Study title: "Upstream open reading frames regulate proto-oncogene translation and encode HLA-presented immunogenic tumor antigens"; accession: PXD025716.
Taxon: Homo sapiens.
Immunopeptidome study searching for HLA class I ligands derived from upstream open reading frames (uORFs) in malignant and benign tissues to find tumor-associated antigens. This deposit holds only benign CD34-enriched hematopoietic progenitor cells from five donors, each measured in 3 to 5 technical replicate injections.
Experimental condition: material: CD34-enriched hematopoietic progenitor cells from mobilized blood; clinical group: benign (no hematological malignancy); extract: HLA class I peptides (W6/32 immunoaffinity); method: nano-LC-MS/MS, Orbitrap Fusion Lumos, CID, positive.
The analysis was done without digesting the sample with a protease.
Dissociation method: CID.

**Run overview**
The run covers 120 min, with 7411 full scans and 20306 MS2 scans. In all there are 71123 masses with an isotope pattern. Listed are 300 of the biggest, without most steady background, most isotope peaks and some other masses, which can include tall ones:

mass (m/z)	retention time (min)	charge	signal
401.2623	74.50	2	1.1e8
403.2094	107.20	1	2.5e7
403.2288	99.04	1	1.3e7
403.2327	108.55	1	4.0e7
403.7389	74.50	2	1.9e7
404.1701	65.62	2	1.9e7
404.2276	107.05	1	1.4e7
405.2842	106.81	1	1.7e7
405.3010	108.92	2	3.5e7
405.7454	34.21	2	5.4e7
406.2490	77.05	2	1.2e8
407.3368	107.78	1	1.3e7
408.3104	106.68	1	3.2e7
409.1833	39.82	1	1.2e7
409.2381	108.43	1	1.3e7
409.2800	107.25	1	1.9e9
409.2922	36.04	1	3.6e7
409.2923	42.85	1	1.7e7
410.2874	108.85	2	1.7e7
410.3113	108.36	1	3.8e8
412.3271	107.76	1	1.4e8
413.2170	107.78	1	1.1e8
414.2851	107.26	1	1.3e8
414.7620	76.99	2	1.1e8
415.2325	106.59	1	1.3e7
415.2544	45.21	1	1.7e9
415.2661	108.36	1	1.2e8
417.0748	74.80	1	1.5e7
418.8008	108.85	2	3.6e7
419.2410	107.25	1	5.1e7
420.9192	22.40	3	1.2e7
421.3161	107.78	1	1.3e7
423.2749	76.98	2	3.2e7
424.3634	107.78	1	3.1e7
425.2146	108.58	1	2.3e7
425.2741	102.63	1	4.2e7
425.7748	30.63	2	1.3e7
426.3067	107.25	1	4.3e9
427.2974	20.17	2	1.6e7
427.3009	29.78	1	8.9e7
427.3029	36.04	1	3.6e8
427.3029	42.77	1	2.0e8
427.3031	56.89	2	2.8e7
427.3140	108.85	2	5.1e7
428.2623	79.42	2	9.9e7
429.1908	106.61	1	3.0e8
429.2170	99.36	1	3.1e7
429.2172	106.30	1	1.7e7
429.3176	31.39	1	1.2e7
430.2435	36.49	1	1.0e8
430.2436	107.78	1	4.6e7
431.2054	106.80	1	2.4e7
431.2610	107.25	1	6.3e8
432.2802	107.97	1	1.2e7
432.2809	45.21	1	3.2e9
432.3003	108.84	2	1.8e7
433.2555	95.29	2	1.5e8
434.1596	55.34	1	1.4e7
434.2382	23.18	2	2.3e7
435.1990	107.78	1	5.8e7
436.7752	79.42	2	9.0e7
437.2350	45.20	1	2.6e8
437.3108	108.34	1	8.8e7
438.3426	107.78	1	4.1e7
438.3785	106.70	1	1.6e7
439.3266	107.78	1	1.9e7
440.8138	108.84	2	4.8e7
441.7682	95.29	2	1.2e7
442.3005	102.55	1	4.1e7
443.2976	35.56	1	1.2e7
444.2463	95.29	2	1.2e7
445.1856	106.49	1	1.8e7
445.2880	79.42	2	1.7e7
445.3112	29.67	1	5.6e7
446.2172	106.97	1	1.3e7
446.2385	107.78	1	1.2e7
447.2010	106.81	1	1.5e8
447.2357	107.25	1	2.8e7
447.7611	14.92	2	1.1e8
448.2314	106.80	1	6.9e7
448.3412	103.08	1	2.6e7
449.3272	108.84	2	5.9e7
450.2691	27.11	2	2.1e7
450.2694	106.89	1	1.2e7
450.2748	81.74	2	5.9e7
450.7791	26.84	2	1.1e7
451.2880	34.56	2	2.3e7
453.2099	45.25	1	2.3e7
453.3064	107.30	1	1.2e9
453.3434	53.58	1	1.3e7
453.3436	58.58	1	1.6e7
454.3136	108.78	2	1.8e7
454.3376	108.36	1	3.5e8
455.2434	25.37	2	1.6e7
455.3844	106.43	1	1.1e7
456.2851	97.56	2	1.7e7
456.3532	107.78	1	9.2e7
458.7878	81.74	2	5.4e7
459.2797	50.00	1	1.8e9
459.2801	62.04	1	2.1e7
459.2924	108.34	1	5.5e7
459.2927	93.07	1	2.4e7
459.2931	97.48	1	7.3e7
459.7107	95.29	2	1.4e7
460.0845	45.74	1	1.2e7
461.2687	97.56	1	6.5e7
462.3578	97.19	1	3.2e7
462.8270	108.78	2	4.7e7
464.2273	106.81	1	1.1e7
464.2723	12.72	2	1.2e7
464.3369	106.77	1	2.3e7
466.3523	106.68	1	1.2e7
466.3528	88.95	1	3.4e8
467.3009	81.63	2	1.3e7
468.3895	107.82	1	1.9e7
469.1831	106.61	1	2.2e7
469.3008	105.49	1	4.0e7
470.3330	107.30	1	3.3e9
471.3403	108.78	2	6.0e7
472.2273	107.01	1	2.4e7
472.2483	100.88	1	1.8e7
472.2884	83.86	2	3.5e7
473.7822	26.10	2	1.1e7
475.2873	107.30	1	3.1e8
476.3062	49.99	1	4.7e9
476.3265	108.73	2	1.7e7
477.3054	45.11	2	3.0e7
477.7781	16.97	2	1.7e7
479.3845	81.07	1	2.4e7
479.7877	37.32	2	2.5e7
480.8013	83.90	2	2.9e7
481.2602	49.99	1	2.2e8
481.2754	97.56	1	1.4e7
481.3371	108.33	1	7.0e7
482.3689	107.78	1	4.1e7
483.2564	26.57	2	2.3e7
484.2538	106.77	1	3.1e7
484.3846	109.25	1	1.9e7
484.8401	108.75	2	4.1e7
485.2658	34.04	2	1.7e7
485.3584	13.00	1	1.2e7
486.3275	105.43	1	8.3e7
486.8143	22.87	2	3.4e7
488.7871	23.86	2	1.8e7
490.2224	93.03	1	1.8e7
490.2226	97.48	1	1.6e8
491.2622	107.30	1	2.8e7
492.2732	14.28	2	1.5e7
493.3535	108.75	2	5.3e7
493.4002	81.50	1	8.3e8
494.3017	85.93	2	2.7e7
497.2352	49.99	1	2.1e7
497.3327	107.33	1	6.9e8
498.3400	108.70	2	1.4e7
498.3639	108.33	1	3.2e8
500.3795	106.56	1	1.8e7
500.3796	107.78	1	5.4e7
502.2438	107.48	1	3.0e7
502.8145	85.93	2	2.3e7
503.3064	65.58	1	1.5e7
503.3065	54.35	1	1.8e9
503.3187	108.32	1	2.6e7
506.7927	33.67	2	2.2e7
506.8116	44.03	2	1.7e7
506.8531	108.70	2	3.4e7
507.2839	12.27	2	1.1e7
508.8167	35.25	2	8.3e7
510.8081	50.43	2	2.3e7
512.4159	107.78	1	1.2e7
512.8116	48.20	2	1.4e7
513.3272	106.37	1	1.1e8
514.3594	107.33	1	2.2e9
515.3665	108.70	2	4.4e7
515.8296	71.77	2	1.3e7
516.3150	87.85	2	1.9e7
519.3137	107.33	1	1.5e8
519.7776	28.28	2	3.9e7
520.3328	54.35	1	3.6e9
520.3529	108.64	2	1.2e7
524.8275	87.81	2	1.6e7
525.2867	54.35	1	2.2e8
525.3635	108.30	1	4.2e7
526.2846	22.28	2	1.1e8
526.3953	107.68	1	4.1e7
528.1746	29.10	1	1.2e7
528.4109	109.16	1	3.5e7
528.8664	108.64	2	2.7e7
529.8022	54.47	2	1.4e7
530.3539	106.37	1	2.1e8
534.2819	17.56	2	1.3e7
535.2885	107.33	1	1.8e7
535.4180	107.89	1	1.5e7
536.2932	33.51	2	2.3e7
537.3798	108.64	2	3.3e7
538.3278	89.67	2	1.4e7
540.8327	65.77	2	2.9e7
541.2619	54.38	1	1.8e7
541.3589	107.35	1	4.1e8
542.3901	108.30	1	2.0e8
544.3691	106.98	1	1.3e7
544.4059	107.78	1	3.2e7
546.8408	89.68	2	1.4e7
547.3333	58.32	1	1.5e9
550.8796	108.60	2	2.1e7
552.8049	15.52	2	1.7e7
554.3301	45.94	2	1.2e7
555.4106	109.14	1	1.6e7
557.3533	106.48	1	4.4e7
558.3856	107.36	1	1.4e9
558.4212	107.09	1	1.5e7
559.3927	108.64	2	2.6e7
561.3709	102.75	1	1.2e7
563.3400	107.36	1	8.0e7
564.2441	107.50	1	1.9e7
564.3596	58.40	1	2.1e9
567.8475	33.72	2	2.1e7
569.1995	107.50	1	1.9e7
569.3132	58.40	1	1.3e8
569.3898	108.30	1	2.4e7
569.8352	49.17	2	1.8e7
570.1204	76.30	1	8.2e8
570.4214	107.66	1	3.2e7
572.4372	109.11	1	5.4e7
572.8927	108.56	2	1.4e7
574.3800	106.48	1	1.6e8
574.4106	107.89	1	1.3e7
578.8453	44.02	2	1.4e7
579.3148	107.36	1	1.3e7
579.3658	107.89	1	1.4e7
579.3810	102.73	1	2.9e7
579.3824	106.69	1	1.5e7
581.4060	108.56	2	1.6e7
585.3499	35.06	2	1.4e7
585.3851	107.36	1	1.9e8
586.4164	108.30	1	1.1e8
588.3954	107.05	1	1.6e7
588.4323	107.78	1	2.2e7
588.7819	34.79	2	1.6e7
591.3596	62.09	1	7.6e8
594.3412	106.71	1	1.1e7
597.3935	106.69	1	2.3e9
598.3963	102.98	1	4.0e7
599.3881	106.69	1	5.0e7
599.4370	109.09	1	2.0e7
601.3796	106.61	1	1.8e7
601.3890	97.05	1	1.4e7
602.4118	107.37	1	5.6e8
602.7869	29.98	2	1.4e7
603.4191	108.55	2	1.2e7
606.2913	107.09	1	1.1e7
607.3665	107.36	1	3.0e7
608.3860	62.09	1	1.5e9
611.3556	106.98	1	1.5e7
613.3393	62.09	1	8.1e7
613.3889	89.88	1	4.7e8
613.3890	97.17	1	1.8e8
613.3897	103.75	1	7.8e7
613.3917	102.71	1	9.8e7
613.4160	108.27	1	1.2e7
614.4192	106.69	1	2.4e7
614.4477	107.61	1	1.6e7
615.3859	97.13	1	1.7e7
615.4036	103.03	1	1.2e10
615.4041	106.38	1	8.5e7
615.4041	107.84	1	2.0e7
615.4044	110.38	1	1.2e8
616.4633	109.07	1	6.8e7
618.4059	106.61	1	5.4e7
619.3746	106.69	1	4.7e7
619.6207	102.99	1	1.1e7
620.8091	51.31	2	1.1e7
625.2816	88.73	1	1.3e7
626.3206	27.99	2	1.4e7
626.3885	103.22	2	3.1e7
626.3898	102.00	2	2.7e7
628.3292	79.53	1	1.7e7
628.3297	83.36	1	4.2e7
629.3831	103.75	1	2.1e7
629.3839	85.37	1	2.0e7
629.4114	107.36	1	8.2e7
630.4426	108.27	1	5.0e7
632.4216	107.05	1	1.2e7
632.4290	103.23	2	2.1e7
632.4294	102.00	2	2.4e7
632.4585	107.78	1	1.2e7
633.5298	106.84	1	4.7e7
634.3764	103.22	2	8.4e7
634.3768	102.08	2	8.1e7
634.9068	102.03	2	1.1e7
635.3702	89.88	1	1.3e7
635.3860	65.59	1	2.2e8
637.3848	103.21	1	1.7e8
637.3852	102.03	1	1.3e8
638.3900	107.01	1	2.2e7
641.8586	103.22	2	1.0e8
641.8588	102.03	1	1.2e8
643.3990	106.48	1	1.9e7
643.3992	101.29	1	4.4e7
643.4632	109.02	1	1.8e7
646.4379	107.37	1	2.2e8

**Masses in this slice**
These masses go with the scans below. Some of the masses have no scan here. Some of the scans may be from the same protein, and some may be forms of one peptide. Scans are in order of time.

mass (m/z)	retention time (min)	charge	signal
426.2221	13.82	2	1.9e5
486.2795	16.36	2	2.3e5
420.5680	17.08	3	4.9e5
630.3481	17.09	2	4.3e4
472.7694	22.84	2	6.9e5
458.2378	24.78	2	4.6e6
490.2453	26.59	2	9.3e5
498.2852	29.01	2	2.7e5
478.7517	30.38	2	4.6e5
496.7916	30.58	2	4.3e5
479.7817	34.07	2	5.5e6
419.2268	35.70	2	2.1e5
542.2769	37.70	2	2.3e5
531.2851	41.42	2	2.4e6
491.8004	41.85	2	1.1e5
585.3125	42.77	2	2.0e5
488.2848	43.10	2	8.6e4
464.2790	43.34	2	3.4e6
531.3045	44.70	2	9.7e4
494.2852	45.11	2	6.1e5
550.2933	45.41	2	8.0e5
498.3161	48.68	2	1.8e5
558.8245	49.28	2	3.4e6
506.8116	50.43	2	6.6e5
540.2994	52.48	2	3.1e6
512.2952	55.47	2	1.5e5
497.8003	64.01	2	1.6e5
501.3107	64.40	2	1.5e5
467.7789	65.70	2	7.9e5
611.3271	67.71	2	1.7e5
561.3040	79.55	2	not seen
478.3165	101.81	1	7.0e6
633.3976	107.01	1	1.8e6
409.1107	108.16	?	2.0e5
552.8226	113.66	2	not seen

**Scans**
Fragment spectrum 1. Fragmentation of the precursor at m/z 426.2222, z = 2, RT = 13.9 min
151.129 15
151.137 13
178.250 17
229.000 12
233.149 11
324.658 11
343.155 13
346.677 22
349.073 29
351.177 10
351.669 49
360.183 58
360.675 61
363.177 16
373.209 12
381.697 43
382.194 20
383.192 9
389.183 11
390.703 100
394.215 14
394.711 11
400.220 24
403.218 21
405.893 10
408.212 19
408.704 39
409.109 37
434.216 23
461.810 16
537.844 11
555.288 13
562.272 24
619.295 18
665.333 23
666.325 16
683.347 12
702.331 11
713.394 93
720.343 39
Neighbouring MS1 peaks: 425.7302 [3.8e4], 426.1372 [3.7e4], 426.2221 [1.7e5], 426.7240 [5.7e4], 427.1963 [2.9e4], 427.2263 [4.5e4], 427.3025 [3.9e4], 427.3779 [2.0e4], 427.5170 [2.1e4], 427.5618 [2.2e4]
Suggested sequence: APQHQGTL (confident, 99%)
Source protein: Leukocyte receptor cluster member 8 (LENG8, Q96PV6)
Labelled peaks: y2 at 233.149, b7-H2O 2+ at 351.669, b7 2+ at 360.675, internal PQH at 363.177, y7-H2O 2+ at 381.697, y7-NH3 2+ at 382.194, y7 2+ at 390.703, y4-H2O at 400.220, b4 at 434.216, y5 at 555.288, b5 at 562.272, b6 at 619.295, y6-H2O at 665.333, y6-NH3 at 666.325, y6 at 683.347, b7-H2O at 702.331, b7 at 720.343

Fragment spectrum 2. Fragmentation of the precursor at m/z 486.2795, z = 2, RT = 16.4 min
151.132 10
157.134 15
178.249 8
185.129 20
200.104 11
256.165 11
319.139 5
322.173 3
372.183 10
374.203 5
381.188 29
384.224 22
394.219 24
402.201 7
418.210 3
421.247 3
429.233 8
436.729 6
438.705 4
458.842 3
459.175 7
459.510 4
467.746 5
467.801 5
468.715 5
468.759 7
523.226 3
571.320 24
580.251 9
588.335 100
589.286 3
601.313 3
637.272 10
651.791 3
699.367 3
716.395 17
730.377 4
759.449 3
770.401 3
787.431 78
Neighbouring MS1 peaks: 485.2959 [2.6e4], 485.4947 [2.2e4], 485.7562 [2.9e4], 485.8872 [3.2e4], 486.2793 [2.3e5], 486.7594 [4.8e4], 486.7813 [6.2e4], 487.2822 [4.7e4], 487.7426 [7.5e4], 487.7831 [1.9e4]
Suggested sequence: AIAQPATTAK (likely, 80%); or ALAQVPKSSA (unlikely, 10%)
The evidence is split between these peptides.
Source protein: Alpha-ketoglutarate-dependent dioxygenase alkB homolog 3 (ALKBH3, Q96Q83), if the peptide is right
Labelled peaks, assuming the first: a2 at 157.134, b2 at 185.129, internal AQ at 200.104, b3 at 256.165, b4 at 384.224, y8 2+ at 394.219, y6 at 588.335, y7-NH3 at 699.367, y7 at 716.395, y8-NH3 at 770.401, y8 at 787.431

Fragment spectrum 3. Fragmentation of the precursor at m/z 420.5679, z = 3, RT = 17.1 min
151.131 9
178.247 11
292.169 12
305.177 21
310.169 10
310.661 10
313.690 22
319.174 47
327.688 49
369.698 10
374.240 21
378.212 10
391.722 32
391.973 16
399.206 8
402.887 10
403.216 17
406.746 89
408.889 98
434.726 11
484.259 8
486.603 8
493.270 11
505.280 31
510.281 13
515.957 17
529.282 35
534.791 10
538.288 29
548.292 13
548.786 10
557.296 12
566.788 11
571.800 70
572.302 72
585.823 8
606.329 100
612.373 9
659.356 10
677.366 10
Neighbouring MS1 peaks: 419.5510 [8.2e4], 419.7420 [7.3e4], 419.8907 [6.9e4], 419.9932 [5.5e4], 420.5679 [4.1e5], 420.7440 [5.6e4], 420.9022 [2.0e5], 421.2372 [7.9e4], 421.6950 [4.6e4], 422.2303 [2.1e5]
Suggested sequence: ALRNQATMVQK (confident, 99%)
Source protein: Diacylglycerol kinase zeta (DGKZ, Q13574)
Labelled peaks: b5 2+ at 292.169, b6-NH3 2+ at 319.174, b6 2+ at 327.688, b7-NH3 2+ at 369.698, y3 at 374.240, b7 2+ at 378.212, y7 2+ at 403.216, b8-H2O 2+ at 434.726, b9-H2O 2+ at 484.259, b9 2+ at 493.270, y4 at 505.280, y9-H2O 2+ at 529.282, y9 2+ at 538.288, b10-H2O 2+ at 548.292, b10-NH3 2+ at 548.786, b10 2+ at 557.296, y10-H2O 2+ at 585.823, y5 at 606.329, y6-H2O at 659.356, y6 at 677.366

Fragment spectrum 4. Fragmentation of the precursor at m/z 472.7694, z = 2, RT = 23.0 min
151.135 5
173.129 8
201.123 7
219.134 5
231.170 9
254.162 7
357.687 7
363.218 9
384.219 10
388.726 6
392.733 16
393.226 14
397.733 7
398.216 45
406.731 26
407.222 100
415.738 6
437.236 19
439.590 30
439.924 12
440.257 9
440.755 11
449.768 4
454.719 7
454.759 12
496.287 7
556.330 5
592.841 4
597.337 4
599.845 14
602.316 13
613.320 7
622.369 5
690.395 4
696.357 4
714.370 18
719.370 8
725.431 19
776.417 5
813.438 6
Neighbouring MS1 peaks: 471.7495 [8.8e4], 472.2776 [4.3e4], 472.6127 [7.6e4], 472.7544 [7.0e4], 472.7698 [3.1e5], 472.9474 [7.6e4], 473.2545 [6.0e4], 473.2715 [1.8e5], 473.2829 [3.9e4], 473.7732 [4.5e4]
Suggested sequence: GPLHHATVL (probable, 90%)
Source protein: Arf-GAP with coiled-coil, ANK repeat and PH domain-containing protein 2 (ACAP2, Q15057)
Labelled peaks: y2 at 231.170, b7 2+ at 357.687, b8-H2O 2+ at 398.216, b8 2+ at 407.222, b6 at 613.320, b7-H2O at 696.357, b7 at 714.370, b8 at 813.438

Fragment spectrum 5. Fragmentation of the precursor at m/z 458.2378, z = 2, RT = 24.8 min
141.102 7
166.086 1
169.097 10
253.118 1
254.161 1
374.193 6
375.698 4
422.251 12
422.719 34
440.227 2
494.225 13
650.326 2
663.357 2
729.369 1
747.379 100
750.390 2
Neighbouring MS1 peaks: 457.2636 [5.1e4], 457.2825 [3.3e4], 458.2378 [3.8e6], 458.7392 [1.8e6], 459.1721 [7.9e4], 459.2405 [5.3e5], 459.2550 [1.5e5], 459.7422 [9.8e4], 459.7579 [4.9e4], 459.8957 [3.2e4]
Suggested sequence: APPRPGSSF (confident, 99%)
Source protein: ATP-dependent RNA helicase DDX42 (DDX42, Q86XP3)
Labelled peaks: a2 at 141.102, y1 at 166.086, b2 at 169.097, y2 at 253.118, internal PR at 254.161, y7 2+ at 374.193, b8 2+ at 375.698, b4 at 422.251, y8 2+ at 422.719, y5 at 494.225, y6 at 650.326, b7 at 663.357, y7-H2O at 729.369, y7 at 747.379, b8 at 750.390

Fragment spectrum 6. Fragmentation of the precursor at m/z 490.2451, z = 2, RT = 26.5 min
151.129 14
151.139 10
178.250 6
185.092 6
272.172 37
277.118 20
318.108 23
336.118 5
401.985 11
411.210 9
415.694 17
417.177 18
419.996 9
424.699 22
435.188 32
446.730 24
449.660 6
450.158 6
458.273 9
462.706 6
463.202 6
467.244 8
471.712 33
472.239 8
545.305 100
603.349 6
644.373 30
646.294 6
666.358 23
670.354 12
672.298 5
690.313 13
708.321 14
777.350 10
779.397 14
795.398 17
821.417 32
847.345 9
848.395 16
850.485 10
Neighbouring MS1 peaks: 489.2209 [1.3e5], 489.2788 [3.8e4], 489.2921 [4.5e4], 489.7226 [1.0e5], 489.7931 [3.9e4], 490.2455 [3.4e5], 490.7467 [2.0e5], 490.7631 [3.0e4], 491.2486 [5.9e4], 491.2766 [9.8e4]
Suggested sequence: SPEGRYSAL (confident, 99%)
Source protein: Pecanex-like protein 1 (PCNX1, Q96RV3)
Labelled peaks: b2 at 185.092, b8-H2O 2+ at 415.694, b8 2+ at 424.699, y8 2+ at 446.730, y6 at 666.358, b6 at 690.313, b7 at 777.350, y7 at 795.398, b8 at 848.395

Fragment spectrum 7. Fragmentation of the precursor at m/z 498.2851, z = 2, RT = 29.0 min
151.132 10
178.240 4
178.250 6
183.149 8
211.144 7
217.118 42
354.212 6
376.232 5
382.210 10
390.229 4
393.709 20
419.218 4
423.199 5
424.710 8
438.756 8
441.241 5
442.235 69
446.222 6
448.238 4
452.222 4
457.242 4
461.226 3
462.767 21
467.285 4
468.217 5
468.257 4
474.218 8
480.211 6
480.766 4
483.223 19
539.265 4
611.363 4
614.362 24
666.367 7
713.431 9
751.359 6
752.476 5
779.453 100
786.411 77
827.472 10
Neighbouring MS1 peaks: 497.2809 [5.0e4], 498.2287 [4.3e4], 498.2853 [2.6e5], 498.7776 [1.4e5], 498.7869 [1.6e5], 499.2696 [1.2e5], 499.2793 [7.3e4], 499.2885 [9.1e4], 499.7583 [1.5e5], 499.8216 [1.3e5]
Suggested sequence: APNVQRIPT (confident, 99%)
Source protein: RNA-binding protein 47 (RBM47, A0AV96)
Labelled peaks: internal IP-CO at 183.149, internal IP at 211.144, y2 at 217.118, a4 at 354.212, b4 at 382.210, b7 2+ at 390.229, b8 2+ at 438.756, y8 2+ at 462.767, y5 at 614.362, b6 at 666.367, y6 at 713.431, b7 at 779.453, y7 at 827.472

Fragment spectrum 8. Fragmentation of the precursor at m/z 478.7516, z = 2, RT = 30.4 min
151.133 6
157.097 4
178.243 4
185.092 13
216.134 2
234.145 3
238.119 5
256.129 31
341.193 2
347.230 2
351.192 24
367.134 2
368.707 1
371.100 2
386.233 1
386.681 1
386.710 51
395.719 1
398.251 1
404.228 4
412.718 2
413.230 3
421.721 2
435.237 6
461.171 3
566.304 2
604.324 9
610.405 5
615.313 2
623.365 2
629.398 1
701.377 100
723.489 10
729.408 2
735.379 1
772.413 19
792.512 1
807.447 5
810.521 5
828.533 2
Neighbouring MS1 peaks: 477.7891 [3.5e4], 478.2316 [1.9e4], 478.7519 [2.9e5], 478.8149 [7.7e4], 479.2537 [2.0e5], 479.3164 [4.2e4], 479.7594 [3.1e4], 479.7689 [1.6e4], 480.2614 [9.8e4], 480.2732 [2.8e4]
Suggested sequence: SPAPGRLGAM (confident, 99%)
Source protein: Death-inducer obliterator 1 (DIDO1, Q9BTC0)
Labelled peaks: a2 at 157.097, b2 at 185.092, b3-H2O at 238.119, b3 at 256.129, y7 2+ at 351.192, b8 2+ at 368.707, y8 2+ at 386.710, internal RLGA at 398.251, b9 2+ at 404.228, y9 2+ at 435.237, b6 at 566.304, y6 at 604.324, y7 at 701.377, y8 at 772.413, b9 at 807.447

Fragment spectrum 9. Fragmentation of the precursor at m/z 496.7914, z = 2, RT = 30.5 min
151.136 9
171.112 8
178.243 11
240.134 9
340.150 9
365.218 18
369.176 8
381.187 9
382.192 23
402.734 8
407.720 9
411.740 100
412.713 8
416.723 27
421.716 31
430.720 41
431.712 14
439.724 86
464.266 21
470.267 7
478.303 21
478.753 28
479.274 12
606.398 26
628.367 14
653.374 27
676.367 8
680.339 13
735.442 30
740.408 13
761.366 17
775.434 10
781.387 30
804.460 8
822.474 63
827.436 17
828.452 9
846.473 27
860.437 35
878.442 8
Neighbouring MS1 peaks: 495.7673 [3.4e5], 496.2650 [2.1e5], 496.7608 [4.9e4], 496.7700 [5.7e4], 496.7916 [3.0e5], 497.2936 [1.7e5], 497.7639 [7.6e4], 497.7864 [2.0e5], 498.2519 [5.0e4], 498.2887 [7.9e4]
Suggested sequence: GLSEKIFAK (confident, 99%)
Source protein: Nucleolar GTP-binding protein 2 (GNL2, Q13823)
Labelled peaks: b2 at 171.112, b3-H2O at 240.134, y3 at 365.218, b4-H2O at 369.176, y7-H2O 2+ at 402.734, y7 2+ at 411.740, y4 at 478.303, y5 at 606.398, b6 at 628.367, y6 at 735.442, b7 at 775.434, y7-H2O at 804.460, y7 at 822.474, b8 at 846.473

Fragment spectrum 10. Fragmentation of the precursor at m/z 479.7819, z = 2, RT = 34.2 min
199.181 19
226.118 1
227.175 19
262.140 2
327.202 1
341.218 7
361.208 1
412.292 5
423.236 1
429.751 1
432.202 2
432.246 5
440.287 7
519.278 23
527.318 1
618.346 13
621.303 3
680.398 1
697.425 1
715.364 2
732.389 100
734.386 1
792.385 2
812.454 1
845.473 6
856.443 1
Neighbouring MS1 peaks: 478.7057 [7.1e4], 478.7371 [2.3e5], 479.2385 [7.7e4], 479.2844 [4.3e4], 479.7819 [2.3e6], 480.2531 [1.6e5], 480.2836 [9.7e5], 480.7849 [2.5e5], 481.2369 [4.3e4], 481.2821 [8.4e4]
Suggested sequence: ILNVSAVDK (confident, 99%)
Source protein: Heat shock cognate 71 kDa protein (HSPA8, P11142)
Labelled peaks: a2 at 199.181, b2 at 227.175, y2 at 262.140, internal LNV at 327.202, b3 at 341.218, y3 at 361.208, a4 at 412.292, y8 2+ at 423.236, y4 at 432.246, b4 at 440.287, y5 at 519.278, b5 at 527.318, y6 at 618.346, b7-NH3 at 680.398, b7 at 697.425, y7-NH3 at 715.364, y7 at 732.389, b8 at 812.454, y8 at 845.473

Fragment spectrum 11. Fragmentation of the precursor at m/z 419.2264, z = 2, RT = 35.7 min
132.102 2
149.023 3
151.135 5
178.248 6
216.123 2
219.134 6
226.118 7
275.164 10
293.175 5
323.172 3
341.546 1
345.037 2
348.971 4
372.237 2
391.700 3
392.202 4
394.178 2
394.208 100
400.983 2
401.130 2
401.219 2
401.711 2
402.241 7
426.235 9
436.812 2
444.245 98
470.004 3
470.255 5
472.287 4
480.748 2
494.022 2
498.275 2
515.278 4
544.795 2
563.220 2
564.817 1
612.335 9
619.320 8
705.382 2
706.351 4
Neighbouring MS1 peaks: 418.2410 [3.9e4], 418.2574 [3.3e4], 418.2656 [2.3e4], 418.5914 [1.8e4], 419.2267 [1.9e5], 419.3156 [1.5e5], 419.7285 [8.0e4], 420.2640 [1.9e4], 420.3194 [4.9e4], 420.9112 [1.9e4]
Suggested sequence: GPAPAPQSL (confident, 99%)
Source protein: Gamma-tubulin complex component 3 (TUBGCP3, Q96CW5)
Labelled peaks: y1 at 132.102, y2 at 219.134, b3 at 226.118, b4 at 323.172, b5 at 394.208, y4-H2O at 426.235, y4 at 444.245, y5 at 515.278, y6 at 612.335, b7 at 619.320, b8 at 706.351

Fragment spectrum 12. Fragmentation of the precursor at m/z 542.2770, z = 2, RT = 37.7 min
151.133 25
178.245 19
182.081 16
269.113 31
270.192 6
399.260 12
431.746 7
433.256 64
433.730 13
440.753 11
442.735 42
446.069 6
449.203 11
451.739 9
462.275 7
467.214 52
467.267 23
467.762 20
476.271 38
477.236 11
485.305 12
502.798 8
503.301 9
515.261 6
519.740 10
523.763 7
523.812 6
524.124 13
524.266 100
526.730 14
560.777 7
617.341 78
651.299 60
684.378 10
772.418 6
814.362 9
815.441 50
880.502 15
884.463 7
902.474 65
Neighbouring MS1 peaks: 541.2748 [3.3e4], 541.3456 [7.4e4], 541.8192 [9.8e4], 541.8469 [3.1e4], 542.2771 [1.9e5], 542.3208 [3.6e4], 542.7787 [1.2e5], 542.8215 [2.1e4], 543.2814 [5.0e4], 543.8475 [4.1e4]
Suggested sequence: RLYPSPTSY (confident, 99%)
Source protein: Ubiquitin-protein ligase E3B (UBE3B, Q7Z3V4)
Labelled peaks: y1 at 182.081, y2 at 269.113, b2 at 270.192, b3 at 433.256, b8-H2O 2+ at 442.735, y4-H2O at 449.203, b8 2+ at 451.739, y4 at 467.214, b5 at 617.341, y6 at 651.299, y7 at 814.362, b7 at 815.441, b8-H2O at 884.463, b8 at 902.474

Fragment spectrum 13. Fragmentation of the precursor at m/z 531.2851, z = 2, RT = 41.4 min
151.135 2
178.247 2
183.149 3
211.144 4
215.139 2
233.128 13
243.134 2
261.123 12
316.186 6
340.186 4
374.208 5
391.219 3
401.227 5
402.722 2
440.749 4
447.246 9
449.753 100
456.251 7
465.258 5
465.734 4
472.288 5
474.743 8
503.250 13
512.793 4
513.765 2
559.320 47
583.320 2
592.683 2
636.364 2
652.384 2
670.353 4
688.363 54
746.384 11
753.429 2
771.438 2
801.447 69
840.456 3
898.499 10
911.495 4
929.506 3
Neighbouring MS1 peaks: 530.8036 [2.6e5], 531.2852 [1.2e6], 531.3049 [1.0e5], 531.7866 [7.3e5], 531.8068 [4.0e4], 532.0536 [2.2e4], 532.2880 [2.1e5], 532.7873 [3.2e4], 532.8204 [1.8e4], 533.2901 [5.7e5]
Suggested sequence: YPLESRPSL (confident, 99%)
Source protein: Nuclear mitotic apparatus protein 1 (NUMA1, Q14980)
Labelled peaks: internal PL-CO at 183.149, internal PL at 211.144, internal LE-CO at 215.139, a2 at 233.128, internal LE at 243.134, b2 at 261.123, y3 at 316.186, internal PLE at 340.186, b3 at 374.208, y7 2+ at 401.227, y8-H2O 2+ at 440.749, y8 2+ at 449.753, b8 2+ at 465.734, y4 at 472.288, b4 at 503.250, y5 at 559.320, internal PLESR at 583.320, y6-H2O at 670.353, y6 at 688.363, b6 at 746.384, y7 at 801.447, y8 at 898.499

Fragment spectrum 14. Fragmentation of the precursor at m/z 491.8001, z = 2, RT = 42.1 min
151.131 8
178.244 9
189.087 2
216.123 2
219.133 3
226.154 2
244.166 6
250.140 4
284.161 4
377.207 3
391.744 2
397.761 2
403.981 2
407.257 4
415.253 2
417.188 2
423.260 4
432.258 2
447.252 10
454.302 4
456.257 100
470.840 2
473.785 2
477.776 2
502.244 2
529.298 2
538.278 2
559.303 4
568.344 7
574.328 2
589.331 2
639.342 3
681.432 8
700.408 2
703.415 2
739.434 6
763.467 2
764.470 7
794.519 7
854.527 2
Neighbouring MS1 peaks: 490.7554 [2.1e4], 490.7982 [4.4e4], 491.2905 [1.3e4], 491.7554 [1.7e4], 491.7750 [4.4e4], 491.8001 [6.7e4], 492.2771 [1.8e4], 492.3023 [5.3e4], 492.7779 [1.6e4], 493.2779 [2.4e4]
Suggested sequence: STLLNPIPK (confident, 99%)
Source protein: Protein-associating with the carboxyl-terminal domain of ezrin (SCYL3, Q8IZE3)
Labelled peaks: b2 at 189.087, y2-H2O at 226.154, y2 at 244.166, b3-H2O at 284.161, y7 2+ at 397.761, b4 at 415.253, y4 at 454.302, b5 at 529.298, y5 at 568.344, y6 at 681.432, b7 at 739.434, y7 at 794.519

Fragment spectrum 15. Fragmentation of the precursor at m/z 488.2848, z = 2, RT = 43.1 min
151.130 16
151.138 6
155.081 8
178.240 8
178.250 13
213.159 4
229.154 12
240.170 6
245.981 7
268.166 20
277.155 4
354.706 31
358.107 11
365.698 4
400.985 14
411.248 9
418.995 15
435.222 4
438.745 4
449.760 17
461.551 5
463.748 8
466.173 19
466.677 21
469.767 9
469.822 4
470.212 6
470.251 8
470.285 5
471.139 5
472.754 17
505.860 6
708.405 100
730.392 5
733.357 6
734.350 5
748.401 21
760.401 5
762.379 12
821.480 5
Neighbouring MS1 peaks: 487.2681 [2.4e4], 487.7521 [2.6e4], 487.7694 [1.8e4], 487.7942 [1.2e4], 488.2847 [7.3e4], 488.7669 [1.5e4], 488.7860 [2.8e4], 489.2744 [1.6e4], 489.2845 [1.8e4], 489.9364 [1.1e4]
Suggested sequence: GPLPEPRPL (probable, 90%)
Source protein: Cleavage stimulation factor subunit 2 (CSTF2, P33240)
Labelled peaks: b2 at 155.081, y2 at 229.154, a3 at 240.170, b3 at 268.166, y6 2+ at 354.706, b7-NH3 2+ at 365.698, y7 2+ at 411.248, y6 at 708.405, b7-NH3 at 730.392, y7 at 821.480

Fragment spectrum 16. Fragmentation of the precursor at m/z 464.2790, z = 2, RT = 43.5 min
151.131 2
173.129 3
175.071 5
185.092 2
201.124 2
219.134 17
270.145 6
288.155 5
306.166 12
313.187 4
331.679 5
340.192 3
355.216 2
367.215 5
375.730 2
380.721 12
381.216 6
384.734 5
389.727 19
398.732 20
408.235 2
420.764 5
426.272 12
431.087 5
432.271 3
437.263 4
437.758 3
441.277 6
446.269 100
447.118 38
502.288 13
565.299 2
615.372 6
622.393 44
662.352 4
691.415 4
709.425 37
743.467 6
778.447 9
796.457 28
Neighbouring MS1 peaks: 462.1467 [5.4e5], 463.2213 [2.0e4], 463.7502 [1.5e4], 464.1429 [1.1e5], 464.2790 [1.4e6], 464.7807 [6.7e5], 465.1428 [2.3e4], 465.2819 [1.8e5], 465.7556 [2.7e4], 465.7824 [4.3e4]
Suggested sequence: SPKLPVSSL (confident, 99%)
Source protein: AT-rich interactive domain-containing protein 3A (ARID3A, Q99856)
Labelled peaks: internal SS at 175.071, b2 at 185.092, y2-H2O at 201.124, y2 at 219.134, y3-H2O at 288.155, y3 at 306.166, b3 at 313.187, b7 2+ at 355.216, b8-H2O 2+ at 389.727, b8 2+ at 398.732, y8 2+ at 420.764, b4 at 426.272, y5 at 502.288, y6 at 615.372, b6 at 622.393, b7-H2O at 691.415, b7 at 709.425, y7 at 743.467, b8-H2O at 778.447, b8 at 796.457

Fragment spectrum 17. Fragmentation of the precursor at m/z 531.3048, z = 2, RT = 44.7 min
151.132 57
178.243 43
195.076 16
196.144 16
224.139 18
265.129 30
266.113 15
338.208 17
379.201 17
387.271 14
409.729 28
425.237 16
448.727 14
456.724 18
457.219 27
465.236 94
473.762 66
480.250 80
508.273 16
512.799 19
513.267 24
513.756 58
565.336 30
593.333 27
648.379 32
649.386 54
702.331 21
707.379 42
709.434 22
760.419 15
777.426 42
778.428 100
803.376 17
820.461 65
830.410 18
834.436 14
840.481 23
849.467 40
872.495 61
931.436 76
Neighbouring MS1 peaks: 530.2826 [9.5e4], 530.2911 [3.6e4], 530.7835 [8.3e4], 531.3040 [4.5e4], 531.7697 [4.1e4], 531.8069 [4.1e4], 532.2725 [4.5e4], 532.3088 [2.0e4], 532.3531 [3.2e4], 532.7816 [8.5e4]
Suggested sequence: QIINITMTK (confident, 99%)
Source protein: Nuclear mitotic apparatus protein 1 (NUMA1, Q14980)
Labelled peaks: b2-H2O at 224.139, b3-NH3 at 338.208, y3 at 379.201, y4 at 480.250, b5-NH3 at 565.336, y5 at 593.333, y6 at 707.379, y7 at 820.461

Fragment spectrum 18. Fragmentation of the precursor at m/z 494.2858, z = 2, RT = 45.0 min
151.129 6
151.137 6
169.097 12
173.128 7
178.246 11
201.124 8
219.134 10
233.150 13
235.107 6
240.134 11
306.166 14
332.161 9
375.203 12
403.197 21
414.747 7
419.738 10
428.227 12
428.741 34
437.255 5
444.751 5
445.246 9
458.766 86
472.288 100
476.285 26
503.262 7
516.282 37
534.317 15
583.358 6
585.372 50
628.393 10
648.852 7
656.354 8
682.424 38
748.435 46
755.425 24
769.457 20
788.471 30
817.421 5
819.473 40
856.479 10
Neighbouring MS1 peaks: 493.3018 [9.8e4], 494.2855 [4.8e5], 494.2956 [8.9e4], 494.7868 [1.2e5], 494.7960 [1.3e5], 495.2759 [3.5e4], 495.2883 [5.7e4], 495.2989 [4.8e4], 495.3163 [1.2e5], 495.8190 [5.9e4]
Suggested sequence: APAYLPRSL (confident, 99%)
Source protein: Centrosomal protein of 97 kDa (CEP97, Q8IW35)
Labelled peaks: b2 at 169.097, y2-H2O at 201.124, y2 at 219.134, internal AY at 235.107, b3 at 240.134, internal PAY at 332.161, a4 at 375.203, b4 at 403.197, b8 2+ at 428.741, internal PAYL at 445.246, y8 2+ at 458.766, y4 at 472.288, b5 at 516.282, y5 at 585.372, y6 at 748.435, y7 at 819.473
Apparently also in the isolation window: LVRDVVSSL (2+), giving y3 at 306.166, b5 at 583.358, b6 at 682.424, b7 at 769.457

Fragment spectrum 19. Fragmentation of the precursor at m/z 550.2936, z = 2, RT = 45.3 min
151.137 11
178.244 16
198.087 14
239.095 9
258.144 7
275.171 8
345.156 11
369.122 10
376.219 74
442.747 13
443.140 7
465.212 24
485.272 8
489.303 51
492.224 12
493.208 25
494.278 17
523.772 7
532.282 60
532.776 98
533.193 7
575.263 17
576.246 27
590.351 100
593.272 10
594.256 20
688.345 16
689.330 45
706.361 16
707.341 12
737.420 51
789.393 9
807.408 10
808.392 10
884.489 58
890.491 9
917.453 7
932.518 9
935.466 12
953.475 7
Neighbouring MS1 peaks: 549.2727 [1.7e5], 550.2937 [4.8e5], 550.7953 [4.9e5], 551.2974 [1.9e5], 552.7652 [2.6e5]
Suggested sequence: QSFFTITQK (confident, 99%)
Source protein: DNA polymerase epsilon catalytic subunit A (POLE, Q07864)
Labelled peaks: b2-H2O at 198.087, y2-NH3 at 258.144, y2 at 275.171, b3-H2O at 345.156, y3 at 376.219, y7 2+ at 442.747, y4 at 489.303, b4-H2O at 492.224, b4-NH3 at 493.208, y5 at 590.351, b5-H2O at 593.272, b5-NH3 at 594.256, b6-H2O at 706.361, b6-NH3 at 707.341, y6 at 737.420, b7-H2O at 807.408, b7-NH3 at 808.392, y7 at 884.489, b8-H2O at 935.466, b8 at 953.475

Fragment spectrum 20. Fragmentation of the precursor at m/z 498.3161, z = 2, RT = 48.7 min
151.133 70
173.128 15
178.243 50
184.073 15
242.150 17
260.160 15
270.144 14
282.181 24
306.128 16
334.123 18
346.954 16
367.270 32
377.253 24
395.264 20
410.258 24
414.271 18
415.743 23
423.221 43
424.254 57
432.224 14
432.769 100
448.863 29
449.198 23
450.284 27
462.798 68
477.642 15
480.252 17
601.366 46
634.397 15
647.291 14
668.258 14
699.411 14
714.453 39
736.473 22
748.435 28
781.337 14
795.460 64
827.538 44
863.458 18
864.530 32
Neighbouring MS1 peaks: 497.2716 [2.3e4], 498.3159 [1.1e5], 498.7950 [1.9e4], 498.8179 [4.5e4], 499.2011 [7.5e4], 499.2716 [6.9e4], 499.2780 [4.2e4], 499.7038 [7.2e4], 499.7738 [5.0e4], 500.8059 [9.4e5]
Suggested sequence: APLLKNVQL (confident, 99%)
Source protein: Serine/threonine-protein kinase RIO1 (RIOK1, Q9BRS2)
Labelled peaks: y2-H2O at 242.150, y2 at 260.160, b3 at 282.181, a4 at 367.270, b4-H2O at 377.253, b4 at 395.264, y7 2+ at 414.271, b8-NH3 2+ at 424.254, b8 2+ at 432.769, y8 2+ at 462.798, y5 at 601.366, y6 at 714.453, b7 at 736.473, y7 at 827.538, b8 at 864.530

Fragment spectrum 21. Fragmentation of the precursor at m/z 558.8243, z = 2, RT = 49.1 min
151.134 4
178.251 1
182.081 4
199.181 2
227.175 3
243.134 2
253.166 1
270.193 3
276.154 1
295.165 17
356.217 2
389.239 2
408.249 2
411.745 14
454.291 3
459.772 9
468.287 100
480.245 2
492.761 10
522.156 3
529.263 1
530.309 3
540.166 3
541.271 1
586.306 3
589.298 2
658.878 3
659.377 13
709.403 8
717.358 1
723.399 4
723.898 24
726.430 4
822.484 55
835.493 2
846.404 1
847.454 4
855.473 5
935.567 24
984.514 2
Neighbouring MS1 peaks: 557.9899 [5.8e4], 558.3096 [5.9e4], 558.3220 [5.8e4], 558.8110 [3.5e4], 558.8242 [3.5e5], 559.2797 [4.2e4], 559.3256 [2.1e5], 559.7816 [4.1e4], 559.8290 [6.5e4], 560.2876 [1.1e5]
Suggested sequence: IRPENVIIY (confident, 99%)
Source protein: Alpha/beta hydrolase domain-containing protein 17B (ABHD17B, Q5VST6)
Labelled peaks: y1 at 182.081, internal II-CO at 199.181, internal II at 227.175, b2-NH3 at 253.166, b2 at 270.193, y2 at 295.165, y3 at 408.249, b7 2+ at 411.745, b8-NH3 2+ at 459.772, b8 2+ at 468.287, b6 at 709.403, b7 at 822.484, y7 at 847.454, b8 at 935.567
Apparently also in the isolation window: RPIYPVEEL (2+), giving b4 at 530.309, y5 at 586.306, b6 at 726.430, b7 at 855.473, b8 at 984.514

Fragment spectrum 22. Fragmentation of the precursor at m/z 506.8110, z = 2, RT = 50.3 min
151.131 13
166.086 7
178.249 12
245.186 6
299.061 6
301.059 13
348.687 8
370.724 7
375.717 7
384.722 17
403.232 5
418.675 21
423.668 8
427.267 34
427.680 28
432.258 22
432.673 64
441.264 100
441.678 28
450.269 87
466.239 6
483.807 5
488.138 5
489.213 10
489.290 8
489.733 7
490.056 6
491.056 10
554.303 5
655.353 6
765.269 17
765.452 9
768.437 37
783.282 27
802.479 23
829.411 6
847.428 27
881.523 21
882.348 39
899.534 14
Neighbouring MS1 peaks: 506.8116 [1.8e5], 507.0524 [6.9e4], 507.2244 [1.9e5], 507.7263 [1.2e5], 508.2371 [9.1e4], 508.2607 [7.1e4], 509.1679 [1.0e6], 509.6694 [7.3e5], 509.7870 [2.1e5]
Suggested sequence: LPRSKDAIL (likely, 75%); or IPSIRNSIL (unlikely, 5%)
The evidence is split between these peptides.
Labelled peaks, assuming the first: y2 at 245.186, b7-H2O 2+ at 375.717, b7 2+ at 384.722, b8-H2O 2+ at 432.258, b8 2+ at 441.264, y8 2+ at 450.269, internal PRSKDA at 655.353, b7 at 768.437, y7 at 802.479, b8 at 881.523, y8 at 899.534

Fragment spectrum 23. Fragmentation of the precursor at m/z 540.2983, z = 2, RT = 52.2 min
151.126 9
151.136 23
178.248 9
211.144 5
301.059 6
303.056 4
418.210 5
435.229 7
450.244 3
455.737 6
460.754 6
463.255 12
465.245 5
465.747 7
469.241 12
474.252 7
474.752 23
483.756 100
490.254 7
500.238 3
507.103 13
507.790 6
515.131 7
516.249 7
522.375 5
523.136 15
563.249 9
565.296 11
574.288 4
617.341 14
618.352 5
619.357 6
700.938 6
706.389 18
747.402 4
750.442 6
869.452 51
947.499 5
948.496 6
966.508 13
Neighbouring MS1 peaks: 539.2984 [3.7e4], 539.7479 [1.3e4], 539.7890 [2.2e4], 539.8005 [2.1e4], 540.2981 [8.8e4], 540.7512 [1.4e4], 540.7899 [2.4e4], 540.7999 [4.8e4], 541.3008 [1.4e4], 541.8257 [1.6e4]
Suggested sequence: LPYSRPSFL (confident, 99%)
Source protein: Roundabout homolog 3 (ROBO3, Q96MS0)
Labelled peaks: b2 at 211.144, y7 2+ at 435.229, y4 at 463.255, b8-H2O 2+ at 465.747, b8 2+ at 474.752, y8 2+ at 483.756, b5 at 617.341, y5 at 619.357, y6 at 706.389, y7 at 869.452, b8 at 948.496, y8 at 966.508

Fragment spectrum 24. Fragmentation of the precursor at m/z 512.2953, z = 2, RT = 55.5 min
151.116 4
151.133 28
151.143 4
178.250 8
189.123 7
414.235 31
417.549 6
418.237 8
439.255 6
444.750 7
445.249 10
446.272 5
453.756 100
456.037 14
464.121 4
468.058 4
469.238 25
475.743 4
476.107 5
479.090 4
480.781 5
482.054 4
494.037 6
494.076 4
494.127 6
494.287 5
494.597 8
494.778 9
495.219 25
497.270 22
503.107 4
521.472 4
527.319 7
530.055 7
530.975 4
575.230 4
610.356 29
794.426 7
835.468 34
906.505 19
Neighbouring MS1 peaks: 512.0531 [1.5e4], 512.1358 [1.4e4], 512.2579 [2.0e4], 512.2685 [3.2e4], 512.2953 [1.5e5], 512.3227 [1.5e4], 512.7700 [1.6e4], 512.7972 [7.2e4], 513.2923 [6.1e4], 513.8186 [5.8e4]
Suggested sequence: QPLGTLPQAV (probable, 85%)
Source protein: Poly(U)-binding-splicing factor PUF60 (PUF60, Q9UHX1)
Labelled peaks: y2 at 189.123, y4 at 414.235, b5 at 497.270, y5 at 527.319, b6 at 610.356, b8 at 835.468, b9 at 906.505

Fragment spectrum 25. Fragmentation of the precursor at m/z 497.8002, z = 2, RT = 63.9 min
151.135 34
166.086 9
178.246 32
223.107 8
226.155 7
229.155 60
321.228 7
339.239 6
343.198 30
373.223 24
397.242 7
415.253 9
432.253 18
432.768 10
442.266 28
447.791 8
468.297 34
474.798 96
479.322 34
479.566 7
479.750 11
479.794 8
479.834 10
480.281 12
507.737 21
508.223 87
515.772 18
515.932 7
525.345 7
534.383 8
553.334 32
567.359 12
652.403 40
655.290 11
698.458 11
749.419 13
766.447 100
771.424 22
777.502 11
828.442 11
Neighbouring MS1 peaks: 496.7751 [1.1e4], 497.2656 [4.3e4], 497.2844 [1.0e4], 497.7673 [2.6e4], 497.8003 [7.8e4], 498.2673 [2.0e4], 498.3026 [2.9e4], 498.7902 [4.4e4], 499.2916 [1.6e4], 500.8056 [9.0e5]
Suggested sequence: IPSVGVVNPI (probable, 85%)
Source protein: Poly(U)-binding-splicing factor PUF60 (PUF60, Q9UHX1)
Labelled peaks: y2 at 229.155, y3 at 343.198, b4 at 397.242, y4 at 442.266, b6 at 553.334, b7 at 652.403, b8-NH3 at 749.419, b8 at 766.447
Apparently also in the isolation window: KPLFPGMGF (2+), giving y1 at 166.086, y2 at 223.107, b2 at 226.155, b3 at 339.239, y5 at 508.223, y6 at 655.290, b7 at 771.424, b8 at 828.442

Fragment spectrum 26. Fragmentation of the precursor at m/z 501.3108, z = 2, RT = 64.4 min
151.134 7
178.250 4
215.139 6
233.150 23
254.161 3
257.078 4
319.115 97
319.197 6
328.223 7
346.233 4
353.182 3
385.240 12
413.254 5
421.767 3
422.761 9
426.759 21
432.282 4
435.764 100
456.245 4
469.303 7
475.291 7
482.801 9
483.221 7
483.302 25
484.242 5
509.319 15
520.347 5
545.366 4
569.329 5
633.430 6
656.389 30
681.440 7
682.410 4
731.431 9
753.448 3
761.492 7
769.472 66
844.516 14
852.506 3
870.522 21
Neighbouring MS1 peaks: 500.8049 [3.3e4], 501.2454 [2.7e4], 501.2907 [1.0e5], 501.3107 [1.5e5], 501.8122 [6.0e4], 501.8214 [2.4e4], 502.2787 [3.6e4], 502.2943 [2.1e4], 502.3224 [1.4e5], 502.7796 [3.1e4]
Suggested sequence: RPAALFLTL (confident, 99%)
Source protein: C-type lectin domain family 12 member A (CLEC12A, Q5QGZ9)
Labelled peaks: y2-H2O at 215.139, y2 at 233.150, b2 at 254.161, y3-H2O at 328.223, y3 at 346.233, b7 2+ at 385.240, b8-H2O 2+ at 426.759, b8 2+ at 435.764, y4-H2O at 475.291, b5 at 509.319, b6 at 656.389, b7 at 769.472, b8-H2O at 852.506, b8 at 870.522
Apparently also in the isolation window: GVLDAILATK (2+), giving y3 at 319.197, y4 at 432.282, b5 at 456.245, y5 at 545.366, b6 at 569.329, b7 at 682.410, y7 at 731.431, b8 at 753.448, y8 at 844.516

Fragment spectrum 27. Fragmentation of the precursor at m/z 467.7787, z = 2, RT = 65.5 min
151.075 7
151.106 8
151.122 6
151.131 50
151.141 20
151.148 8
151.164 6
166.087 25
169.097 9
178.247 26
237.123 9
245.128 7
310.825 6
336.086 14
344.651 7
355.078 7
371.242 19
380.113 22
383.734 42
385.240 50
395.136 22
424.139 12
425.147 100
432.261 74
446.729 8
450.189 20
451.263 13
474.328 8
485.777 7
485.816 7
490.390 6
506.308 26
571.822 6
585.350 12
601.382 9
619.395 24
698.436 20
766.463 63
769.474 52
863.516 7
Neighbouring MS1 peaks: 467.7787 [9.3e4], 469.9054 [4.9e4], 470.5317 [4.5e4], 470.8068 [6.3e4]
Suggested sequence: APFLRIAF (confident, 99%)
Source protein: Protein kinase C delta type (PRKCD, Q05655)
Labelled peaks: y1 at 166.087, b2 at 169.097, y2 at 237.123, internal PF at 245.128, y6 2+ at 383.734, b7 2+ at 385.240, y7 2+ at 432.261, y4 at 506.308, b5 at 585.350, y5 at 619.395, b6 at 698.436, y6 at 766.463, b7 at 769.474, y7 at 863.516

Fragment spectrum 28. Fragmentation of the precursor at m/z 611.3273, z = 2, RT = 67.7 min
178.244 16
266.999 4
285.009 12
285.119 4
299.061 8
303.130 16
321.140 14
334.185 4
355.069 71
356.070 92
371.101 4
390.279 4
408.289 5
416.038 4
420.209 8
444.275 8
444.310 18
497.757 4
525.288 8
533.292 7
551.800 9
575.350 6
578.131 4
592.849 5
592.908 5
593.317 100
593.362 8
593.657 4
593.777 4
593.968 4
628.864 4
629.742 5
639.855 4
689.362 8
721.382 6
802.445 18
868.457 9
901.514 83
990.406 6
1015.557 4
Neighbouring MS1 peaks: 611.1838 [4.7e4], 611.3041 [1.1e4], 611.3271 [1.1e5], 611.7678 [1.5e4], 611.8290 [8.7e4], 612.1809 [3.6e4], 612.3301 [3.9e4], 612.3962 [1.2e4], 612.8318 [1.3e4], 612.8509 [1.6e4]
Suggested sequence: (-17.03)-QIHDIVLVGGST (possible, 55%); or (-17.03)-QIHDLVLVGGST (unlikely, 35%)
These differ only by I and L, which have the same mass.
Source protein: Heat shock cognate 71 kDa protein (HSPA8, P11142) (or a close relative)
Labelled peaks, assuming the first: y4-H2O at 303.130, y4 at 321.140, a3 at 334.185, y5 at 420.209, y6 at 533.292, b11 2+ at 551.800, b6 at 689.362, b7 at 802.445, b8 at 901.514, b10 at 1015.557

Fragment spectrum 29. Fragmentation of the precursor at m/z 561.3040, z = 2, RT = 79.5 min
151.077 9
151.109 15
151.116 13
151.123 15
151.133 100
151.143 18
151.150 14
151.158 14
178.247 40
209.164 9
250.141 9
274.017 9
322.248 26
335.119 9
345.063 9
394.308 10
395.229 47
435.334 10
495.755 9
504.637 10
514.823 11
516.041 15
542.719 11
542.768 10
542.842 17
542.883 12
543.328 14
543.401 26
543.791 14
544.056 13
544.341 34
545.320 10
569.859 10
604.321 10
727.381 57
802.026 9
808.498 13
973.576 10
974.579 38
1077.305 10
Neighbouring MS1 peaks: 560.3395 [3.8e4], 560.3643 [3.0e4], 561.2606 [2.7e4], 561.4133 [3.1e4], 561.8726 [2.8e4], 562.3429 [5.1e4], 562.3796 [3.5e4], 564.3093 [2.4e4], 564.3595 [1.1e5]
Suggested sequence: no reliable match

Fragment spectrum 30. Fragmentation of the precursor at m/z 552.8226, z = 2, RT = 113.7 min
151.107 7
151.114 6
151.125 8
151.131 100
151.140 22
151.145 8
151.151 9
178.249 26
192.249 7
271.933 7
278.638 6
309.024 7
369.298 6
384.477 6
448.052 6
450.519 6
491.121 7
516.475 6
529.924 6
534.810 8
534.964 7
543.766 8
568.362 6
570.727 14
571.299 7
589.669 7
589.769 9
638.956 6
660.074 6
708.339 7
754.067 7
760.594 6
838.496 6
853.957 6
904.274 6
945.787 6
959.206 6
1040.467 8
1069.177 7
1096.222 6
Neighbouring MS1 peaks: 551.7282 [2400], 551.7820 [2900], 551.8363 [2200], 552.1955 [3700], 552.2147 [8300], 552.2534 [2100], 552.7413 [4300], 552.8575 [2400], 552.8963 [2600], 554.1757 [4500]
Suggested sequence: not identified

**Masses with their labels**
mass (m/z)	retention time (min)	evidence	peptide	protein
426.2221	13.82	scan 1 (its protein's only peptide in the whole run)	APQHQGTL	LENG8 (rests on one peptide)
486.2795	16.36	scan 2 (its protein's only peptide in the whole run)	AIAQPATTAK (uncertain)	ALKBH3, if the peptide is right (rests on one peptide)
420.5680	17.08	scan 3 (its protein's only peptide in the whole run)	ALRNQATMVQK	DGKZ (rests on one peptide)
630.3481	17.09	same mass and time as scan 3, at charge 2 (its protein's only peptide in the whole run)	ALRNQATMVQK	DGKZ (rests on one peptide)
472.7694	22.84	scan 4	GPLHHATVL	ACAP2
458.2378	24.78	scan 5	APPRPGSSF	DDX42
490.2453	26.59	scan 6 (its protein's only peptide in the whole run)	SPEGRYSAL	PCNX1 (rests on one peptide)
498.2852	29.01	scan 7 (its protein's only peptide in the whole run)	APNVQRIPT	RBM47 (rests on one peptide)
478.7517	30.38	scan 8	SPAPGRLGAM	DIDO1
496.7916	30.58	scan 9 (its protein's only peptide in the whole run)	GLSEKIFAK	GNL2 (rests on one peptide)
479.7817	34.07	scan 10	ILNVSAVDK	HSPA8
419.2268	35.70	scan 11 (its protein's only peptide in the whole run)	GPAPAPQSL	TUBGCP3 (rests on one peptide)
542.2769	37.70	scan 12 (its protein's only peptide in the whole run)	RLYPSPTSY	UBE3B (rests on one peptide)
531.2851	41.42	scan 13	YPLESRPSL	NUMA1
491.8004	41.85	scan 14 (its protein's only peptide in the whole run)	STLLNPIPK	SCYL3 (rests on one peptide)
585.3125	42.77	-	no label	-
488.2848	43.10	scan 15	GPLPEPRPL	CSTF2
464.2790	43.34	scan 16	SPKLPVSSL	ARID3A
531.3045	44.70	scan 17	QIINITMTK	NUMA1
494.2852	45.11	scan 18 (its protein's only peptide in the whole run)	APAYLPRSL	CEP97 (rests on one peptide)
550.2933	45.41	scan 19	QSFFTITQK	POLE
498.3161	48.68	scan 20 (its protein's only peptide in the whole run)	APLLKNVQL	RIOK1 (rests on one peptide)
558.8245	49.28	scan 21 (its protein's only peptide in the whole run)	IRPENVIIY	ABHD17B (rests on one peptide)
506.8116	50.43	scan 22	LPRSKDAIL (uncertain)	-
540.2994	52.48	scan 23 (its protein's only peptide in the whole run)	LPYSRPSFL	ROBO3 (rests on one peptide)
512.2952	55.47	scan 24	QPLGTLPQAV	PUF60
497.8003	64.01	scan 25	IPSVGVVNPI	PUF60
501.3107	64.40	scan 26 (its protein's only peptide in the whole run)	RPAALFLTL	CLEC12A (rests on one peptide)
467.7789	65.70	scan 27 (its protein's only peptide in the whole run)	APFLRIAF	PRKCD (rests on one peptide)
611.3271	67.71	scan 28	(-17.03)-QIHDIVLVGGST (I or L uncertain)	HSPA8 (or a close relative)
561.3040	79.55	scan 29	no label	-
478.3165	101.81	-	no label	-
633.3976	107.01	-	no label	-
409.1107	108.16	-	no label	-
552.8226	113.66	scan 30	no label	-

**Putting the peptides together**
- Scans 10 and 28: 2 peptides of Heat shock cognate 71 kDa protein (HSPA8, P11142). These scans cover residues 330-341 and 485-493 of its 646 residues. 1 of the peptides could also come from a close relative.
- Scans 13 and 17: 2 peptides of Nuclear mitotic apparatus protein 1 (NUMA1, Q14980). These scans cover residues 1813-1821 and 1938-1946 of its 2115 residues.
- Scans 24 and 25: 2 peptides of Poly(U)-binding-splicing factor PUF60 (PUF60, Q9UHX1). These scans cover residues 362-371 and 394-403 of its 559 residues.